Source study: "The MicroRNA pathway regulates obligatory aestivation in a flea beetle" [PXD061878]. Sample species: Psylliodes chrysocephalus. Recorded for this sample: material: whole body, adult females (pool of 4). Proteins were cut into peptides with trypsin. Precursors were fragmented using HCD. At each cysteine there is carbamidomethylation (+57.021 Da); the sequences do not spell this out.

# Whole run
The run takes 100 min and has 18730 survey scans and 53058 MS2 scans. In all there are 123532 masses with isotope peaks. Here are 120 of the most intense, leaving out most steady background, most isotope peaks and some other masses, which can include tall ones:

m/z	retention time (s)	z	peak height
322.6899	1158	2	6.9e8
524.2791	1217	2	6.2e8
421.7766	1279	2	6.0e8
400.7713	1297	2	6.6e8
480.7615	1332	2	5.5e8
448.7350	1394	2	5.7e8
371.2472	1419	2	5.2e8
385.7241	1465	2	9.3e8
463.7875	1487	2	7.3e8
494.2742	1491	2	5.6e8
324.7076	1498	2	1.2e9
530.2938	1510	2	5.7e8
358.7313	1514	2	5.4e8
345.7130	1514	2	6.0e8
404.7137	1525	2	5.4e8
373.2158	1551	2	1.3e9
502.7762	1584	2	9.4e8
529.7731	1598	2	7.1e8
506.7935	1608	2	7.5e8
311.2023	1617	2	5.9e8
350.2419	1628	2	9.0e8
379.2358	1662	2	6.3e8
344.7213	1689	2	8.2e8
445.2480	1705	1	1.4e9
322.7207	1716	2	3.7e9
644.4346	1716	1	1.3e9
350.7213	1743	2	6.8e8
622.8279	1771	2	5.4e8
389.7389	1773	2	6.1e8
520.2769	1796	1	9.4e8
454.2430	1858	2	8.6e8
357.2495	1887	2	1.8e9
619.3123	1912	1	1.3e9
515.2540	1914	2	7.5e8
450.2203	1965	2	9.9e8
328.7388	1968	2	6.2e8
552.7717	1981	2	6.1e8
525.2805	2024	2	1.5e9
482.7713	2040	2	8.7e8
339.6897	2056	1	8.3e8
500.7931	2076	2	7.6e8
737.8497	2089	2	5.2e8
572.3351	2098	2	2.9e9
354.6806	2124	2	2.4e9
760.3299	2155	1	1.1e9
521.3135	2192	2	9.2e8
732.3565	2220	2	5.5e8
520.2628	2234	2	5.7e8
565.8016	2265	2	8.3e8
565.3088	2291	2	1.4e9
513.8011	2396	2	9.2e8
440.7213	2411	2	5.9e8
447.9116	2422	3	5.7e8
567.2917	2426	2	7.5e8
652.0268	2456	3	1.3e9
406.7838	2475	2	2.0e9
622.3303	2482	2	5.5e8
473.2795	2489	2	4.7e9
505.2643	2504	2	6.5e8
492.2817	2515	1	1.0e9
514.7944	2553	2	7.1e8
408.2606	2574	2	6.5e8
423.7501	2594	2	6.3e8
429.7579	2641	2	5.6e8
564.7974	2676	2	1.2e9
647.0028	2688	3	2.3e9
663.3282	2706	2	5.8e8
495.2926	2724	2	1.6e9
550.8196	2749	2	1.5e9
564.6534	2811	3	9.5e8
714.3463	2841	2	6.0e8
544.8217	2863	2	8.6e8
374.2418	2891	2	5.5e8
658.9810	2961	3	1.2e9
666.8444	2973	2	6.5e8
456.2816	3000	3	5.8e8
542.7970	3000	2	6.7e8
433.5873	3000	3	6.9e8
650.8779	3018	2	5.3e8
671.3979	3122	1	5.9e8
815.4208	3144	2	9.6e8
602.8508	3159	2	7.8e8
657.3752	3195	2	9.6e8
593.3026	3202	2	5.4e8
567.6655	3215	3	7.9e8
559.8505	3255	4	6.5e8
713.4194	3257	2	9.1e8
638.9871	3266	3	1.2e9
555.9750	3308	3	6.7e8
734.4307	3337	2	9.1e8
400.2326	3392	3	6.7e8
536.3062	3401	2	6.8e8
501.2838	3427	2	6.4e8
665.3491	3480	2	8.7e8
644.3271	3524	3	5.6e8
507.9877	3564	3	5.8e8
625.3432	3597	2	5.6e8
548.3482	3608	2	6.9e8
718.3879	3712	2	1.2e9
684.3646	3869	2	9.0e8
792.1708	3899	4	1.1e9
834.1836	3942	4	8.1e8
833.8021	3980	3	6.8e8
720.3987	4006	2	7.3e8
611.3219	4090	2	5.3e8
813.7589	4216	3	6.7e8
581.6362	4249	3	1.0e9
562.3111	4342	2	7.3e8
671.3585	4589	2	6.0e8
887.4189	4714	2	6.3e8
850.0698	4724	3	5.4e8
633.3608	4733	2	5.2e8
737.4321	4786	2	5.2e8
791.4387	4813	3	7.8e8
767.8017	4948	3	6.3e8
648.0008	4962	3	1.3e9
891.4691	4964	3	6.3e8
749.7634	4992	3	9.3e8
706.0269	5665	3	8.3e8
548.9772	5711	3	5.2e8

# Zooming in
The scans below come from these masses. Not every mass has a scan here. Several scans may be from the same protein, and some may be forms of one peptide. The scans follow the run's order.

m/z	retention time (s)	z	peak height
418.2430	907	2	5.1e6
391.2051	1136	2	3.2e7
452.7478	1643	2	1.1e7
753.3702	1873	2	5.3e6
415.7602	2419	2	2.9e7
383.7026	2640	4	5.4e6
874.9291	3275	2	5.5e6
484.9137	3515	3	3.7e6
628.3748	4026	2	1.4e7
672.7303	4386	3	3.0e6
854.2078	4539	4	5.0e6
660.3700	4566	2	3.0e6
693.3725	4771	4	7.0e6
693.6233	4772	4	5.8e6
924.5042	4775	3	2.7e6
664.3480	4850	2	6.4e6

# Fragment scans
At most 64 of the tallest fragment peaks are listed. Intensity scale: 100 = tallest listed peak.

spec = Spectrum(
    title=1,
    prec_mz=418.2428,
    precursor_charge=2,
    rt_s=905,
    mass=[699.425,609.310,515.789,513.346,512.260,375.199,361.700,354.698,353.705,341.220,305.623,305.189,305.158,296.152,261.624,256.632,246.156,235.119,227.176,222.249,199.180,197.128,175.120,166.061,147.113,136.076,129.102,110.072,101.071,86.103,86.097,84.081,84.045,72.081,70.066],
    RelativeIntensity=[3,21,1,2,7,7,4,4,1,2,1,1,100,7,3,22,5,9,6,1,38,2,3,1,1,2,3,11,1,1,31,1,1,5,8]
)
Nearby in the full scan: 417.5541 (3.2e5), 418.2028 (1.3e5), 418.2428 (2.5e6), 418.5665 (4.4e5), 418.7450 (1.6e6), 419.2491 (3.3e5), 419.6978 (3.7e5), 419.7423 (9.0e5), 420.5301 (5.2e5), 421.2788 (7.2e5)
Peaks accounted for: 175.120 is y1 +R, 246.156 is y2 +A, 375.199 is y3 +E, 512.260 is y4 +H, 256.632 is y4++, 609.310 is y5 +P, 305.158 is y5++, 361.700 is y6++ +L, 227.176 is b2 +LL, 296.152 is y5-H2O++, 199.180 is a2, 235.119 is internal PH, 70.066 is imm. P, 84.045 is imm. E-H2O, 86.097 is imm. L/I, 110.072 is imm. H
Peptide: LLPHEAR
Confidence in the match: 99%
From: Pyrroline-5-carboxylate reductase (PSYICH_LOCUS8527, A0A9P0GCL4)

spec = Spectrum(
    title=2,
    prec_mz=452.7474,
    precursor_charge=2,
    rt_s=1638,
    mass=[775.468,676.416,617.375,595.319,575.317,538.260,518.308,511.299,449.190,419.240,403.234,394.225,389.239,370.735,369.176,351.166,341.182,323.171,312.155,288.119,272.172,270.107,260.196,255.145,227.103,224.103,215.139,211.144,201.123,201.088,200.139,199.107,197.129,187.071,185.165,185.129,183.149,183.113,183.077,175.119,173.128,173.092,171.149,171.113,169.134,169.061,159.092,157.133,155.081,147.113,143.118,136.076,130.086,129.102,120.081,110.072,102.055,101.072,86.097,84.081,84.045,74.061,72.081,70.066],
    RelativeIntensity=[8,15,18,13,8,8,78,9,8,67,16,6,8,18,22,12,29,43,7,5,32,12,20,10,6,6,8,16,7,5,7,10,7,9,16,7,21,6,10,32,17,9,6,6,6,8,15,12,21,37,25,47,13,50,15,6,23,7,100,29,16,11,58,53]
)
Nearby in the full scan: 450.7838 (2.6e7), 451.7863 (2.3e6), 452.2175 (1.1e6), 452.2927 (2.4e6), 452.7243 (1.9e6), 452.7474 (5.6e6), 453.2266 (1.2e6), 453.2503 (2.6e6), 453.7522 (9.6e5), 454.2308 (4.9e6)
Peaks accounted for: 175.119 is y1 +R, 272.172 is y2 +P, 419.240 is y3 +F, 518.308 is y4 +V, 617.375 is y5 +V, 187.071 is b2 +EG, 288.119 is b3 +T, 255.145 is y2-NH3, 169.061 is b2-H2O, 270.107 is b3-H2O, 369.176 is b4-H2O, 102.055 is a1, 70.066 is imm. P, 72.081 is imm. V, 74.061 is imm. T, 84.045 is imm. E-H2O, 120.081 is imm. F
Peptide: EGTVVFPR
Confidence in the match: 99%
From: Nicotinate phosphoribosyltransferase (PSYICH_LOCUS2535, A0A9P0G5T0)

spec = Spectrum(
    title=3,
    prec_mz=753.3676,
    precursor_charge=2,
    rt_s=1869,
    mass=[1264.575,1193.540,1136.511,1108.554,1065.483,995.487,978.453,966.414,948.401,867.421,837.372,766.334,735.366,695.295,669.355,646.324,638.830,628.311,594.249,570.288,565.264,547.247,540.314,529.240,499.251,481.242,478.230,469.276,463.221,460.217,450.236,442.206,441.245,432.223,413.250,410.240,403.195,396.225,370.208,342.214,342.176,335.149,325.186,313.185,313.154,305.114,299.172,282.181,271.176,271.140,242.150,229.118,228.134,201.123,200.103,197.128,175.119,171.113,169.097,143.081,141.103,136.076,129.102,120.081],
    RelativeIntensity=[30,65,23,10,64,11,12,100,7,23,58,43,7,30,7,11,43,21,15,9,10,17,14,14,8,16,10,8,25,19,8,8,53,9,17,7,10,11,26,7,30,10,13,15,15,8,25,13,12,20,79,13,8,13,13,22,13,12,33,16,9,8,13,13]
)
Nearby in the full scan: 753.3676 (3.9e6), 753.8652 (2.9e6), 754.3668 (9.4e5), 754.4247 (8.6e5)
Peaks accounted for: 175.119 is y1 +R, 335.149 is y2 +C, 594.249 is y4 +MQ, 695.295 is y5 +T, 766.334 is y6 +A, 837.372 is y7 +A, 966.414 is y8 +E, 1065.483 is y9 +V, 1136.511 is y10 +A, 1193.540 is y11 +G, 1264.575 is y12 +A, 143.081 is b2 +AA, 242.150 is b3 +V, 313.185 is b4 +A, 370.208 is b5 +G, 441.245 is b6 +A, 540.314 is b7 +V, 669.355 is b8 +E, 948.401 is y8-H2O, 342.214 is a5, 413.250 is a6, 171.113 is internal AV, 200.103 is internal AGA, 201.123 is internal VE-CO, 228.134 is internal VAG, 229.118 is internal VE, 299.172 is internal AVAG
Peptide: AAVAGAVEAATMQCR
Confidence in the match: 99%
From: Pyrroline-5-carboxylate reductase (PSYICH_LOCUS8527, A0A9P0GCL4)

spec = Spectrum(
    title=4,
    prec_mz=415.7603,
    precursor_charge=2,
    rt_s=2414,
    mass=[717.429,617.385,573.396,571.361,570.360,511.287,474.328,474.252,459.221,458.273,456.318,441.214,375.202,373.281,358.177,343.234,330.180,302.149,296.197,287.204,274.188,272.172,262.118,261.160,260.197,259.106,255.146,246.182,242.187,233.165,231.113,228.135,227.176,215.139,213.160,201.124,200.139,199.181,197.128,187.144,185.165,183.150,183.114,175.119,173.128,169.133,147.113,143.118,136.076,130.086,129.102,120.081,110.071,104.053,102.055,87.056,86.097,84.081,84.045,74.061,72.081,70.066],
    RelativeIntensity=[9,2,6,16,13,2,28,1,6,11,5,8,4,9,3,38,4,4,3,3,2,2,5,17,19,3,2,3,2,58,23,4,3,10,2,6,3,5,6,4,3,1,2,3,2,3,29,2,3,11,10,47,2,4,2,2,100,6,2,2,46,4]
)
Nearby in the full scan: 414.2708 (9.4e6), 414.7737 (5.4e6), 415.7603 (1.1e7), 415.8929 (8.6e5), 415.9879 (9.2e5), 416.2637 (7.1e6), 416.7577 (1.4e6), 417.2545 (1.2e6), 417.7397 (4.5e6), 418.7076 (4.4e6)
Peaks accounted for: 147.113 is y1 +K, 246.182 is y2 +V, 343.234 is y3 +P, 456.318 is y4 +I, 570.360 is y5 +N, 717.429 is y6 +F, 261.160 is b2 +LF, 375.202 is b3 +N, 129.102 is y1-H2O, 130.086 is y1-NH3, 358.177 is b3-NH3, 233.165 is a2, 169.133 is internal PV-CO, 197.128 is internal PV, 200.139 is internal NI-CO, 228.135 is internal NI, 262.118 is internal FN, 70.066 is imm. P, 72.081 is imm. V, 84.081 is imm. K-NH3, 86.097 is imm. L/I, 87.056 is imm. N, 120.081 is imm. F
Peptide: LFNIPVK
Confidence in the match: 90%
From: Nicotinate phosphoribosyltransferase (PSYICH_LOCUS2535, A0A9P0G5T0)

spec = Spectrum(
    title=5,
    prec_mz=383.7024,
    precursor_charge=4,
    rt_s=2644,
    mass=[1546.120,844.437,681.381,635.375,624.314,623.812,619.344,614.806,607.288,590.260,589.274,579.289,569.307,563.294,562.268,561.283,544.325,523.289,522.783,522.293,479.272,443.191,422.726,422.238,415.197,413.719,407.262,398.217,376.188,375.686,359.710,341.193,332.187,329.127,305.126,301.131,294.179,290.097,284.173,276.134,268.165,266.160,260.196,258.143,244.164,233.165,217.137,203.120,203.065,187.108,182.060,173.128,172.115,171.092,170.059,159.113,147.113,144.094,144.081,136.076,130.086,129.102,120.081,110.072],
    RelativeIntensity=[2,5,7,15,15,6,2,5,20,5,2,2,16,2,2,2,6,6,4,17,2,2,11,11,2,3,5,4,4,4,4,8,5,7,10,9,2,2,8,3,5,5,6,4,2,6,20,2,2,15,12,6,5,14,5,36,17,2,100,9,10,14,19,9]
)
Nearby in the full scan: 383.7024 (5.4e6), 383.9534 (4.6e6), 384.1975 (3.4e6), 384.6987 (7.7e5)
Peaks accounted for: 147.113 is y1 +K, 284.173 is y2 +H, 544.325 is y4 +FL, 681.381 is y5 +H, 341.193 is y5++, 844.437 is y6 +Y, 422.726 is y6++, 479.272 is y7++ +L, 522.783 is y8++ +S, 623.812 is y10++ +SD, 187.108 is b2 +VS, 129.102 is y1-H2O, 130.086 is y1-NH3, 266.160 is y2-H2O, 614.806 is y10-H2O++, 268.165 is b3-H2O, 159.113 is a2, 290.097 is internal SDS, 398.217 is internal HFL, 561.283 is internal LYHF, 110.072 is imm. H, 120.081 is imm. F, 136.076 is imm. Y
Peptide: VSVSDSLYHFLHK
Confidence in the match: 99%
From: Nicotinate phosphoribosyltransferase (PSYICH_LOCUS2535, A0A9P0G5T0)

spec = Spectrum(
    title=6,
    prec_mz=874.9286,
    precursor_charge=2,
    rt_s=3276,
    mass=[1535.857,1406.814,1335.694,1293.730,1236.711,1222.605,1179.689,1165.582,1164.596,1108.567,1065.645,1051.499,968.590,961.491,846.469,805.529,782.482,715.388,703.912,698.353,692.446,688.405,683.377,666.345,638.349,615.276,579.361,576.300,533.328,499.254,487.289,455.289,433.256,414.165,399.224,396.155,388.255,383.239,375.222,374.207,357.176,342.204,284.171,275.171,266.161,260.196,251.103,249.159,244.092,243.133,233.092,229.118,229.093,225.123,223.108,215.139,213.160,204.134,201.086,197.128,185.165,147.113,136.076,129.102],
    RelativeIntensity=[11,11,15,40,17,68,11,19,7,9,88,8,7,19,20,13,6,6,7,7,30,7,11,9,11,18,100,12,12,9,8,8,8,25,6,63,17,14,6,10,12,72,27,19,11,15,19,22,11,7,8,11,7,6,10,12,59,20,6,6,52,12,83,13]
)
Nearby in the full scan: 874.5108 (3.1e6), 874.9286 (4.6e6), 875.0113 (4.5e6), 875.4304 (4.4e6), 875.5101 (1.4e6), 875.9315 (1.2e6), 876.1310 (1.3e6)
Peaks accounted for: 147.113 is y1 +K, 204.134 is y2 +G, 275.171 is y3 +A, 388.255 is y4 +L, 688.405 is y7 +SNV, 846.469 is y9 +GT, 961.491 is y10 +D, 1108.567 is y11 +F, 1165.582 is y12 +G, 1222.605 is y13 +G, 1335.694 is y14 +I, 251.103 is b2 +YS, 414.165 is b3 +Y, 129.102 is y1-H2O, 233.092 is b2-H2O, 396.155 is b3-H2O, 223.108 is a2, 136.076 is imm. Y
Peptide: YSYIGGFDGTSNVLAGK
Confidence in the match: 99%
From: Nicotinate phosphoribosyltransferase (PSYICH_LOCUS2535, A0A9P0G5T0)

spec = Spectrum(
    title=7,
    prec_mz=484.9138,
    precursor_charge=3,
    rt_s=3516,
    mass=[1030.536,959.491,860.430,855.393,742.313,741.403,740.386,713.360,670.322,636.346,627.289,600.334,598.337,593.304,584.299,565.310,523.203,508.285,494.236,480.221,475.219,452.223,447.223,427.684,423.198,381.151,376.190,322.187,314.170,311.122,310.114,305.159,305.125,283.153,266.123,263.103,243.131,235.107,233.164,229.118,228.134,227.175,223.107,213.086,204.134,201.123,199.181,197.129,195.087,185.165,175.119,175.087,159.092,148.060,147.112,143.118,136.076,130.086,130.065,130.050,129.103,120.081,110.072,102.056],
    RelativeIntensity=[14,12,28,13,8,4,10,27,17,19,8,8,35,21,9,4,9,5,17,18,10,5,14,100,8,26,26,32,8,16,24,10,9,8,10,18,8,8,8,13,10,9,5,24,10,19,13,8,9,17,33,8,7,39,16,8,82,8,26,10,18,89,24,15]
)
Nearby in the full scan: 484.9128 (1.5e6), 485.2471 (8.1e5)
Peaks accounted for: 175.119 is y1 +R, 322.187 is y2 +F, 243.131 is y3++ +Y, 598.337 is y4 +L, 713.360 is y5 +D, 860.430 is y6 +F, 959.491 is y7 +V, 1030.536 is y8 +A, 584.299 is y9++ +H, 670.322 is y11++ +N[Deamidated]G, 229.118 is b2 +IN[Deamidated], 423.198 is b4 +GH, 494.236 is b5 +A, 593.304 is b6 +V, 855.393 is b8 +FD, 305.159 is y2-NH3, 201.123 is a2, 565.310 is a6, 195.087 is internal GH, 235.107 is internal FD-CO, 263.103 is internal FD, 266.123 is internal GHA, 310.114 is internal N[Deamidated]GH, 381.151 is internal N[Deamidated]GHA, 110.072 is imm. H, 120.081 is imm. F, 136.076 is imm. Y
Peptide: IN[Deamidated]GHAVFDLYFR
Confidence in the match: 95%
From: Nicotinate phosphoribosyltransferase (PSYICH_LOCUS2535, A0A9P0G5T0)

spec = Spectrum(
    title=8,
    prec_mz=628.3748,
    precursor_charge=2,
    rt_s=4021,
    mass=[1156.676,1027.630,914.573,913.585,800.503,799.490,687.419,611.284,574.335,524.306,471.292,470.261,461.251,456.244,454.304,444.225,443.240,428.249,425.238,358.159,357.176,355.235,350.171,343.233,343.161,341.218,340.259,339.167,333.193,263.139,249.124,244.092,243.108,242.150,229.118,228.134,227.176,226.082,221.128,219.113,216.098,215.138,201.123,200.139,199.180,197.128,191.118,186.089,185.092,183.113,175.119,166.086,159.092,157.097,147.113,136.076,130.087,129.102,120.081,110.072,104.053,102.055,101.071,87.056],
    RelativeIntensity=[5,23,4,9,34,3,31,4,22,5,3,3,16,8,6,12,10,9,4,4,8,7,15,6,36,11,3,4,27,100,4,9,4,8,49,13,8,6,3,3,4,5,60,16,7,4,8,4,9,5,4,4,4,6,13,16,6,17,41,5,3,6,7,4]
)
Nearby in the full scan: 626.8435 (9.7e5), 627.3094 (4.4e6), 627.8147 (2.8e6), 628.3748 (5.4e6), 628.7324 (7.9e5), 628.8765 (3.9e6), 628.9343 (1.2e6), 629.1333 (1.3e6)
Peaks accounted for: 147.113 is y1 +K, 333.193 is y2 +W, 461.251 is y3 +Q, 574.335 is y4 +L, 687.419 is y5 +L, 800.503 is y6 +L, 913.585 is y7 +L, 1027.630 is y8 +N, 1156.676 is y9 +E, 229.118 is b2 +VE, 343.161 is b3 +N, 456.244 is b4 +L, 129.102 is y1-H2O, 130.087 is y1-NH3, 443.240 is y3-H2O, 444.225 is y3-NH3, 201.123 is a2, 428.249 is a4, 199.180 is internal LL-CO, 200.139 is internal NL-CO, 216.098 is internal EN-CO, 226.082 is internal EN-H2O, 227.176 is internal LL, 228.134 is internal NL, 242.150 is internal LQ, 244.092 is internal EN, 339.167 is internal ENL-H2O, 340.259 is internal LLL, 341.218 is internal NLL, 355.235 is internal LLQ, 357.176 is internal ENL, 454.304 is internal NLLL, 470.261 is internal ENLL, 87.056 is imm. N, 101.071 is imm. Q, 102.055 is imm. E, 159.092 is imm. W
Peptide: VENLLLLQWK
Confidence in the match: 99%
From: Nicotinate phosphoribosyltransferase (PSYICH_LOCUS2535, A0A9P0G5T0)

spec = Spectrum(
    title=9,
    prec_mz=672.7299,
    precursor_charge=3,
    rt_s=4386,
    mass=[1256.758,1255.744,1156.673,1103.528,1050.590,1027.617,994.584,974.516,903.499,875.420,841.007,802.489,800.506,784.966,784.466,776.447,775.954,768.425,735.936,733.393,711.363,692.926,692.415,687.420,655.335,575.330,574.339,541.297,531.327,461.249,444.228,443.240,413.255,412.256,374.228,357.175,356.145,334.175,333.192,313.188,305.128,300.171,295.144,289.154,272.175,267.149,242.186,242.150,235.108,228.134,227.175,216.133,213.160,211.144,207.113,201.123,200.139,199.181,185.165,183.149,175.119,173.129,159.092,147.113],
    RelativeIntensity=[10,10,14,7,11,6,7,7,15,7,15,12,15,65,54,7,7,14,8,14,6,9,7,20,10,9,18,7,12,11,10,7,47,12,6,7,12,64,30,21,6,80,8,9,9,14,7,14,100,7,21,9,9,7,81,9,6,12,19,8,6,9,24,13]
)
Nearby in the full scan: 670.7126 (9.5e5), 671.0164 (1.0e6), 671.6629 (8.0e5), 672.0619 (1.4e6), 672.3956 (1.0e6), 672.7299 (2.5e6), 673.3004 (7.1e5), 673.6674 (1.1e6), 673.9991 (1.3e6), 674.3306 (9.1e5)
Peaks accounted for: 147.113 is y1 +K, 333.192 is y2 +W, 461.249 is y3 +Q, 574.339 is y4 +L, 687.420 is y5 +L, 800.506 is y6 +L, 1027.617 is y8 +NL, 1156.673 is y9 +E, 1255.744 is y10 +V, 692.415 is y11++ +K, 735.936 is y12++ +S, 784.466 is y13++ +P, 841.007 is y14++ +I, 235.108 is b2 +AY, 334.175 is b3 +V, 443.240 is y3-H2O, 444.228 is y3-NH3, 775.954 is y13-NH3++, 207.113 is a2, 183.149 is internal IP-CO, 185.165 is internal VI-CO, 199.181 is internal LL-CO, 200.139 is internal NL-CO, 211.144 is internal IP, 213.160 is internal VI, 216.133 is internal SK, 227.175 is internal LL, 228.134 is internal NL, 242.150 is internal LQ, 313.188 is internal PSK, 357.175 is internal ENL, 412.256 is internal PSKV, 541.297 is internal PSKVE, 159.092 is imm. W, 784.966 is y13++ isotope, 1256.758 is y10 isotope
Peptide: AYVIPSKVENLLLLQWK as its M+2 isotope
Confidence in the match: 99%
From: Nicotinate phosphoribosyltransferase (PSYICH_LOCUS2535, A0A9P0G5T0)

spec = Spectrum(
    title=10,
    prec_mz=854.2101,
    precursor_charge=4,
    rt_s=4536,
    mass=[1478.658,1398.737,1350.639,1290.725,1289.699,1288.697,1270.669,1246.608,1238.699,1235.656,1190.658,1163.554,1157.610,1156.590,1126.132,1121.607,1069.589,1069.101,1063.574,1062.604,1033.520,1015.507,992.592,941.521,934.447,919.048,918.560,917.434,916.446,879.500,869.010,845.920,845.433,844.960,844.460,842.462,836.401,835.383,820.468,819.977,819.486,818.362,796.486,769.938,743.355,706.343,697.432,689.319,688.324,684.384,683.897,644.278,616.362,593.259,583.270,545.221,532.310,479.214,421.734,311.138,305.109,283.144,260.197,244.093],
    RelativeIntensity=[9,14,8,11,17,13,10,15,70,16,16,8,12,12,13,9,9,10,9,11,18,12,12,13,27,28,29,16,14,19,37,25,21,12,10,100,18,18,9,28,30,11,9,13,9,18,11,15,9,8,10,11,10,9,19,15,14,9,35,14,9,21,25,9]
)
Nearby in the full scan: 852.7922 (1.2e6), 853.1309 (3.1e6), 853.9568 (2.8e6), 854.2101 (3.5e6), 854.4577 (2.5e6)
Peaks accounted for: 260.197 is y2 +IK, 616.362 is y6, 842.462 is y8 +PE, 421.734 is y8++, 941.521 is y9 +V, 1238.699 is y12 +PSI, 683.897 is y13++ +K, 769.938 is y15++ +AT, 819.486 is y16++ +V, 869.010 is y17++ +V, 918.560 is y18++ +V, 1069.101 is y21++ +SDV, 1126.132 is y22++ +N, 1190.658 is y23++ +E, 1289.699 is y25++ +VV, 479.214 is b4, 593.259 is b5 +N, 706.343 is b6 +I, 835.383 is b7 +E, 934.447 is b8 +V, 1033.520 is b9 +V, 1478.658 is b13, 688.324 is b6-H2O, 689.319 is b6-NH3, 818.362 is b7-NH3, 916.446 is b8-H2O, 917.434 is b8-NH3, 1015.507 is b9-H2O, 244.093 is internal EN, 583.270 is internal PEALGD
Peptide: TTFENIEVVENSDVVVVATKPSIVPEALGDIK as its M+1 isotope
Confidence in the match: 99%
From: Pyrroline-5-carboxylate reductase (PSYICH_LOCUS8527, A0A9P0GCL4)

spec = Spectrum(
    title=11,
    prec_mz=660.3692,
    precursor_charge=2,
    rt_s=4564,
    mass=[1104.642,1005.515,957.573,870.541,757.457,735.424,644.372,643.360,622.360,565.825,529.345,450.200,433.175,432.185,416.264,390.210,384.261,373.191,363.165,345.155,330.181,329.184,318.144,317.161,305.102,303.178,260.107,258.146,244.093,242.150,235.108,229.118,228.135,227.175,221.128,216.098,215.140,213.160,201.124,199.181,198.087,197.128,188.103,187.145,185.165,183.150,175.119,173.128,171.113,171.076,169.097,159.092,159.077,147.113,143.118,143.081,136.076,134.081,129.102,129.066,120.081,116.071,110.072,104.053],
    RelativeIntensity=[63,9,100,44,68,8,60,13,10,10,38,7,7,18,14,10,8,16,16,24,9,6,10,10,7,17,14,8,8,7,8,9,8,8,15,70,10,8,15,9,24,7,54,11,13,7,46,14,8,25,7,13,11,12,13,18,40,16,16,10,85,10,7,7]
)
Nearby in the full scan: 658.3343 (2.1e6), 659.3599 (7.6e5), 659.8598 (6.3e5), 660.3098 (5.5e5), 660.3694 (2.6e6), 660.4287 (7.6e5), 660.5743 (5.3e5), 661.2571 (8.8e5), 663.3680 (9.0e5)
Peaks accounted for: 175.119 is y1 +R, 303.178 is y2 +Q, 416.264 is y3 +L, 529.345 is y4 +L, 644.372 is y5 +D, 757.457 is y6 +I, 870.541 is y7 +L, 957.573 is y8 +S, 1104.642 is y9 +F, 216.098 is b2 +NT, 363.165 is b3 +F, 450.200 is b4 +S, 198.087 is b2-H2O, 345.155 is b3-H2O, 432.185 is b4-H2O, 433.175 is b4-NH3, 188.103 is a2, 173.128 is internal SL-CO, 199.181 is internal LI-CO, 201.124 is internal SL, 227.175 is internal LI, 229.118 is internal ID, 235.108 is internal FS, 242.150 is internal LQ, 120.081 is imm. F
Peptide: NTFSLIDLLQR
Confidence in the match: 99%
From: Nicotinate phosphoribosyltransferase (PSYICH_LOCUS2535, A0A9P0G5T0)

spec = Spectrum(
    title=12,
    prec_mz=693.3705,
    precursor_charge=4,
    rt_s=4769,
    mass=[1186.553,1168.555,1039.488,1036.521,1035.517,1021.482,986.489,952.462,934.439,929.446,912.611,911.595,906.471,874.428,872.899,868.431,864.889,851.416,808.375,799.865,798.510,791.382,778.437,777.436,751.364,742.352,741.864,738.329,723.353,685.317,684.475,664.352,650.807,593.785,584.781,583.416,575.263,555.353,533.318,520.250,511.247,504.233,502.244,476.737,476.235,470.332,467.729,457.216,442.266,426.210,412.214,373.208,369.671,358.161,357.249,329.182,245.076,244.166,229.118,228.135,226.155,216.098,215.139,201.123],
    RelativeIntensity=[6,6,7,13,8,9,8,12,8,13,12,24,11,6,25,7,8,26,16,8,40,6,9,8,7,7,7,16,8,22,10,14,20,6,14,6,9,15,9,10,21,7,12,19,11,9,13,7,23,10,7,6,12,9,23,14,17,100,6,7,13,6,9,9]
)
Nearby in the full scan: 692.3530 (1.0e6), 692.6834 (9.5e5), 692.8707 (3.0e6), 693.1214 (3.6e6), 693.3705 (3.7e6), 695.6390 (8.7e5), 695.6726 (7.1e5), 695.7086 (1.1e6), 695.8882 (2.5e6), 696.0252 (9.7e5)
Peaks accounted for: 244.166 is y2 +PK, 357.249 is y3 +I, 470.332 is y4 +L, 583.416 is y5 +L, 684.475 is y6 +T, 798.510 is y7 +N, 911.595 is y8 +I, 504.233 is b5, 575.263 is b6 +A, 738.329 is b7 +Y, 369.671 is b7++, 851.416 is b8 +I, 426.210 is b8++, 952.462 is b9 +T, 476.737 is b9++, 1039.488 is b10 +S, 520.250 is b10++, 1186.553 is b11 +F, 593.785 is b11++, 650.807 is b12++ +N, 808.375 is b15++ +SLD, 872.899 is b16++ +E, 929.446 is b17++ +L, 226.155 is y2-H2O, 934.439 is b9-H2O, 467.729 is b9-H2O++, 1021.482 is b10-H2O, 511.247 is b10-H2O++, 1168.555 is b11-H2O, 584.781 is b11-H2O++, 685.317 is b13-H2O++, 741.864 is b14-H2O++, 742.352 is b14-NH3++, 799.865 is b15-NH3++, 476.235 is a5, 201.123 is internal SL, 215.139 is internal IT, 216.098 is internal NT, 228.135 is internal IN, 229.118 is internal LD, 245.076 is internal DE, 329.182 is internal INT, 358.161 is internal LDE, 442.266 is internal LINT
Peptide: GTHAHAYITSFNSLDELINTLLIPK as its M+2 isotope
Confidence in the match: 99%
From: Nicotinate phosphoribosyltransferase (PSYICH_LOCUS2535, A0A9P0G5T0)

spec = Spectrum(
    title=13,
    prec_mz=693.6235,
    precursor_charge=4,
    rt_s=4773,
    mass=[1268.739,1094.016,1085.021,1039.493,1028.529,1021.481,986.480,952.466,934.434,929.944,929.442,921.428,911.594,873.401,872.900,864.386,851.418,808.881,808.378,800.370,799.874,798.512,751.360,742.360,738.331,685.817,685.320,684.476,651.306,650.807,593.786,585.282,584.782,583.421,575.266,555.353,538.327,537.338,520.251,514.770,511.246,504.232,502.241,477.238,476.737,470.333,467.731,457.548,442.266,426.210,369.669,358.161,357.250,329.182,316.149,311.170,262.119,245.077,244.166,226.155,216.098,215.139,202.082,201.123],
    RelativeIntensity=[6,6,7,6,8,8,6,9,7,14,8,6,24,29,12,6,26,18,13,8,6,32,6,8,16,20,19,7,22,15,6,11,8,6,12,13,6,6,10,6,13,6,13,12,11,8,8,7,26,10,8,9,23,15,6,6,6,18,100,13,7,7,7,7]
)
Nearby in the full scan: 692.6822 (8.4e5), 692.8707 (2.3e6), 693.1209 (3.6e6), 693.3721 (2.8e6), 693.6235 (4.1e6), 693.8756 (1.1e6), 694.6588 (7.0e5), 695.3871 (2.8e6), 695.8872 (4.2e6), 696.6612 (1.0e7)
Peaks accounted for: 244.166 is y2 +PK, 357.250 is y3 +I, 470.333 is y4 +L, 583.421 is y5 +L, 798.512 is y7 +NT, 911.594 is y8 +I, 1268.739 is y11 +DEL, 504.232 is b5, 575.266 is b6 +A, 738.331 is b7 +Y, 369.669 is b7++, 851.418 is b8 +I, 426.210 is b8++, 952.466 is b9 +T, 476.737 is b9++, 1039.493 is b10 +S, 520.251 is b10++, 593.786 is b11++ +F, 650.807 is b12++ +N, 808.378 is b15++ +SLD, 872.900 is b16++ +E, 929.442 is b17++ +L, 226.155 is y2-H2O, 467.731 is b9-H2O++, 1021.481 is b10-H2O, 511.246 is b10-H2O++, 584.782 is b11-H2O++, 685.320 is b13-H2O++, 685.817 is b13-NH3++, 742.360 is b14-NH3++, 799.874 is b15-NH3++, 864.386 is b16-NH3++, 1085.021 is b20-NH3++, 201.123 is internal SL, 202.082 is internal NS, 215.139 is internal IT, 216.098 is internal NT, 245.077 is internal DE, 262.119 is internal FN, 311.170 is internal INT-H2O, 316.149 is internal SLD, 329.182 is internal INT, 358.161 is internal LDE, 442.266 is internal LINT, 477.238 is b9++ isotope, 585.282 is b11-H2O++ isotope, 651.306 is b12++ isotope, 800.370 is b15-NH3++ isotope, 808.881 is b15++ isotope, 873.401 is b16++ isotope, 929.944 is b17++ isotope
Peptide: GTHAHAYITSFNSLDELINTLLIPK as its M+3 isotope
Confidence in the match: 98%
From: Nicotinate phosphoribosyltransferase (PSYICH_LOCUS2535, A0A9P0G5T0)

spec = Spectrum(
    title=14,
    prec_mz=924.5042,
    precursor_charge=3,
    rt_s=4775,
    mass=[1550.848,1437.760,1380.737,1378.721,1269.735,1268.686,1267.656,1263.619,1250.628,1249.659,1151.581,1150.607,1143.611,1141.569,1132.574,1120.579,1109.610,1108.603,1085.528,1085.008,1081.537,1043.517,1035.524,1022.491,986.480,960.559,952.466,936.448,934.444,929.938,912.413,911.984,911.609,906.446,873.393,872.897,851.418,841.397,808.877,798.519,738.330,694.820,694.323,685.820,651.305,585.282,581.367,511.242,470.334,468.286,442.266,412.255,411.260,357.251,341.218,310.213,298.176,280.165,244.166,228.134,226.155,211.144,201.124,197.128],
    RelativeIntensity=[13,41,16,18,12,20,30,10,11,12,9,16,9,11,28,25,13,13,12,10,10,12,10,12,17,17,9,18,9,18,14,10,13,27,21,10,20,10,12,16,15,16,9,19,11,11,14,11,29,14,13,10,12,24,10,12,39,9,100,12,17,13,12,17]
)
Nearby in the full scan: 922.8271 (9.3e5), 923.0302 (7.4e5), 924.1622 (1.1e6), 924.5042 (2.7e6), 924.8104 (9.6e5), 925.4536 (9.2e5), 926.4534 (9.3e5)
Peaks accounted for: 244.166 is y2 +PK, 357.251 is y3 +I, 470.334 is y4 +L, 798.519 is y7 +NTL, 911.609 is y8 +I, 738.330 is b7, 851.418 is b8 +I, 952.466 is b9 +T, 651.305 is b12++ +SFN[Deamidated], 694.820 is b13++ +S, 808.877 is b15++ +LD, 873.393 is b16++ +E, 929.938 is b17++ +L, 986.480 is b18++ +I, 1043.517 is b19++ +N, 226.155 is y2-H2O, 934.444 is b9-H2O, 511.242 is b10-H2O++, 685.820 is b13-H2O++, 1085.008 is b20-H2O++, 1085.528 is b20-NH3++, 1141.569 is b21-H2O++, 341.218 is internal LIN, 442.266 is internal LINT
Peptide: GTHAHAYITSFN[Deamidated]SLDELINTLLIPK as its M+2 isotope
Confidence in the match: 90%
From: Nicotinate phosphoribosyltransferase (PSYICH_LOCUS2535, A0A9P0G5T0)

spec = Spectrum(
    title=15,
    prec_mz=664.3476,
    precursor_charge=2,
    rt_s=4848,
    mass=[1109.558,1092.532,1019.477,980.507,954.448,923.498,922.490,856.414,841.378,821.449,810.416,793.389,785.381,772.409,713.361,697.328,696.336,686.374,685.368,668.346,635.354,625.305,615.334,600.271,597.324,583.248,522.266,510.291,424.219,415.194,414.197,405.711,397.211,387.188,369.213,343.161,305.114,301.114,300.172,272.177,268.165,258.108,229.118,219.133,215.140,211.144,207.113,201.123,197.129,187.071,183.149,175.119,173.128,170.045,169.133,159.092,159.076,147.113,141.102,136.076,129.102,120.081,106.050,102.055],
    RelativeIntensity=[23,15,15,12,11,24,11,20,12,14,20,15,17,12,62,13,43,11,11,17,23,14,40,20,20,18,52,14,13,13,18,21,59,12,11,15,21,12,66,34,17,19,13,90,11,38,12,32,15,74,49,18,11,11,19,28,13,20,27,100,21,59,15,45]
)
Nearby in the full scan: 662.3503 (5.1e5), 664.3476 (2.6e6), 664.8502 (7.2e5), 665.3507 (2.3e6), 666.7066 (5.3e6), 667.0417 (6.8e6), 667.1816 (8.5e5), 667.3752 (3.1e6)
Peaks accounted for: 106.050 is y1 +S, 219.133 is y2 +L, 615.334 is y6, 686.374 is y7 +A, 300.172 is b2 +LW, 713.361 is b6, 810.416 is b7 +P, 923.498 is b8 +I, 980.507 is b9 +G, 1109.558 is b10 +E, 201.123 is y2-H2O, 387.188 is y4-H2O, 597.324 is y6-H2O, 625.305 is b5-NH3, 696.336 is b6-NH3, 793.389 is b7-NH3, 1092.532 is b10-NH3, 272.177 is a2, 685.368 is a6, 268.165 is internal PIG, 301.114 is internal DNA, 343.161 is internal LDN, 397.211 is internal PIGE, 414.197 is internal LDNA, 415.194 is internal WLD, 510.291 is internal PIGEL, 102.055 is imm. E, 159.092 is imm. W
Peptide: LWLDNAPIGELS
Confidence in the match: 99%
From: Nicotinate phosphoribosyltransferase (PSYICH_LOCUS2535, A0A9P0G5T0)

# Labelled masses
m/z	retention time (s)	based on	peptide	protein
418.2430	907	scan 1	LLPHEAR	Pyrroline-5-carboxylate reductase (A0A9P0GCL4)
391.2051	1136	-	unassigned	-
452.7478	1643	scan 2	EGTVVFPR	Nicotinate phosphoribosyltransferase (A0A9P0G5T0)
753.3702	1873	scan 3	AAVAGAVEAATMQCR	Pyrroline-5-carboxylate reductase (A0A9P0GCL4)
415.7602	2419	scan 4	LFNIPVK	Nicotinate phosphoribosyltransferase (A0A9P0G5T0)
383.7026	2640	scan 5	VSVSDSLYHFLHK	Nicotinate phosphoribosyltransferase (A0A9P0G5T0)
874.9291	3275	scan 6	YSYIGGFDGTSNVLAGK	Nicotinate phosphoribosyltransferase (A0A9P0G5T0)
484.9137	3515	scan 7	IN[Deamidated]GHAVFDLYFR	Nicotinate phosphoribosyltransferase (A0A9P0G5T0)
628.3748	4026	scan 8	VENLLLLQWK	Nicotinate phosphoribosyltransferase (A0A9P0G5T0)
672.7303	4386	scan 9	AYVIPSKVENLLLLQWK as its M+2 isotope	Nicotinate phosphoribosyltransferase (A0A9P0G5T0)
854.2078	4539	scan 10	TTFENIEVVENSDVVVVATKPSIVPEALGDIK as its M+1 isotope	Pyrroline-5-carboxylate reductase (A0A9P0GCL4)
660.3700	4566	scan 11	NTFSLIDLLQR	Nicotinate phosphoribosyltransferase (A0A9P0G5T0)
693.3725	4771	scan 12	GTHAHAYITSFNSLDELINTLLIPK as its M+2 isotope	Nicotinate phosphoribosyltransferase (A0A9P0G5T0)
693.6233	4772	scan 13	GTHAHAYITSFNSLDELINTLLIPK as its M+3 isotope	Nicotinate phosphoribosyltransferase (A0A9P0G5T0)
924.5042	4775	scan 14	GTHAHAYITSFN[Deamidated]SLDELINTLLIPK as its M+2 isotope	Nicotinate phosphoribosyltransferase (A0A9P0G5T0)
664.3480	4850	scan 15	LWLDNAPIGELS	Nicotinate phosphoribosyltransferase (A0A9P0G5T0)

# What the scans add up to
- Scans 1, 3 and 10: 3 peptides of Pyrroline-5-carboxylate reductase (PSYICH_LOCUS8527, A0A9P0GCL4). These scans cover residues 57-88, 113-119 and 255-269 of its 277 residues.
- Scans 2, 4, 5, 6, 7, 8, 9, 11, 12, 13, 14 and 15: 10 peptides of Nicotinate phosphoribosyltransferase (PSYICH_LOCUS2535, A0A9P0G5T0). These scans cover residues 43-54, 119-126, 192-240, 435-445, 469-485 and 525-549 of its 549 residues.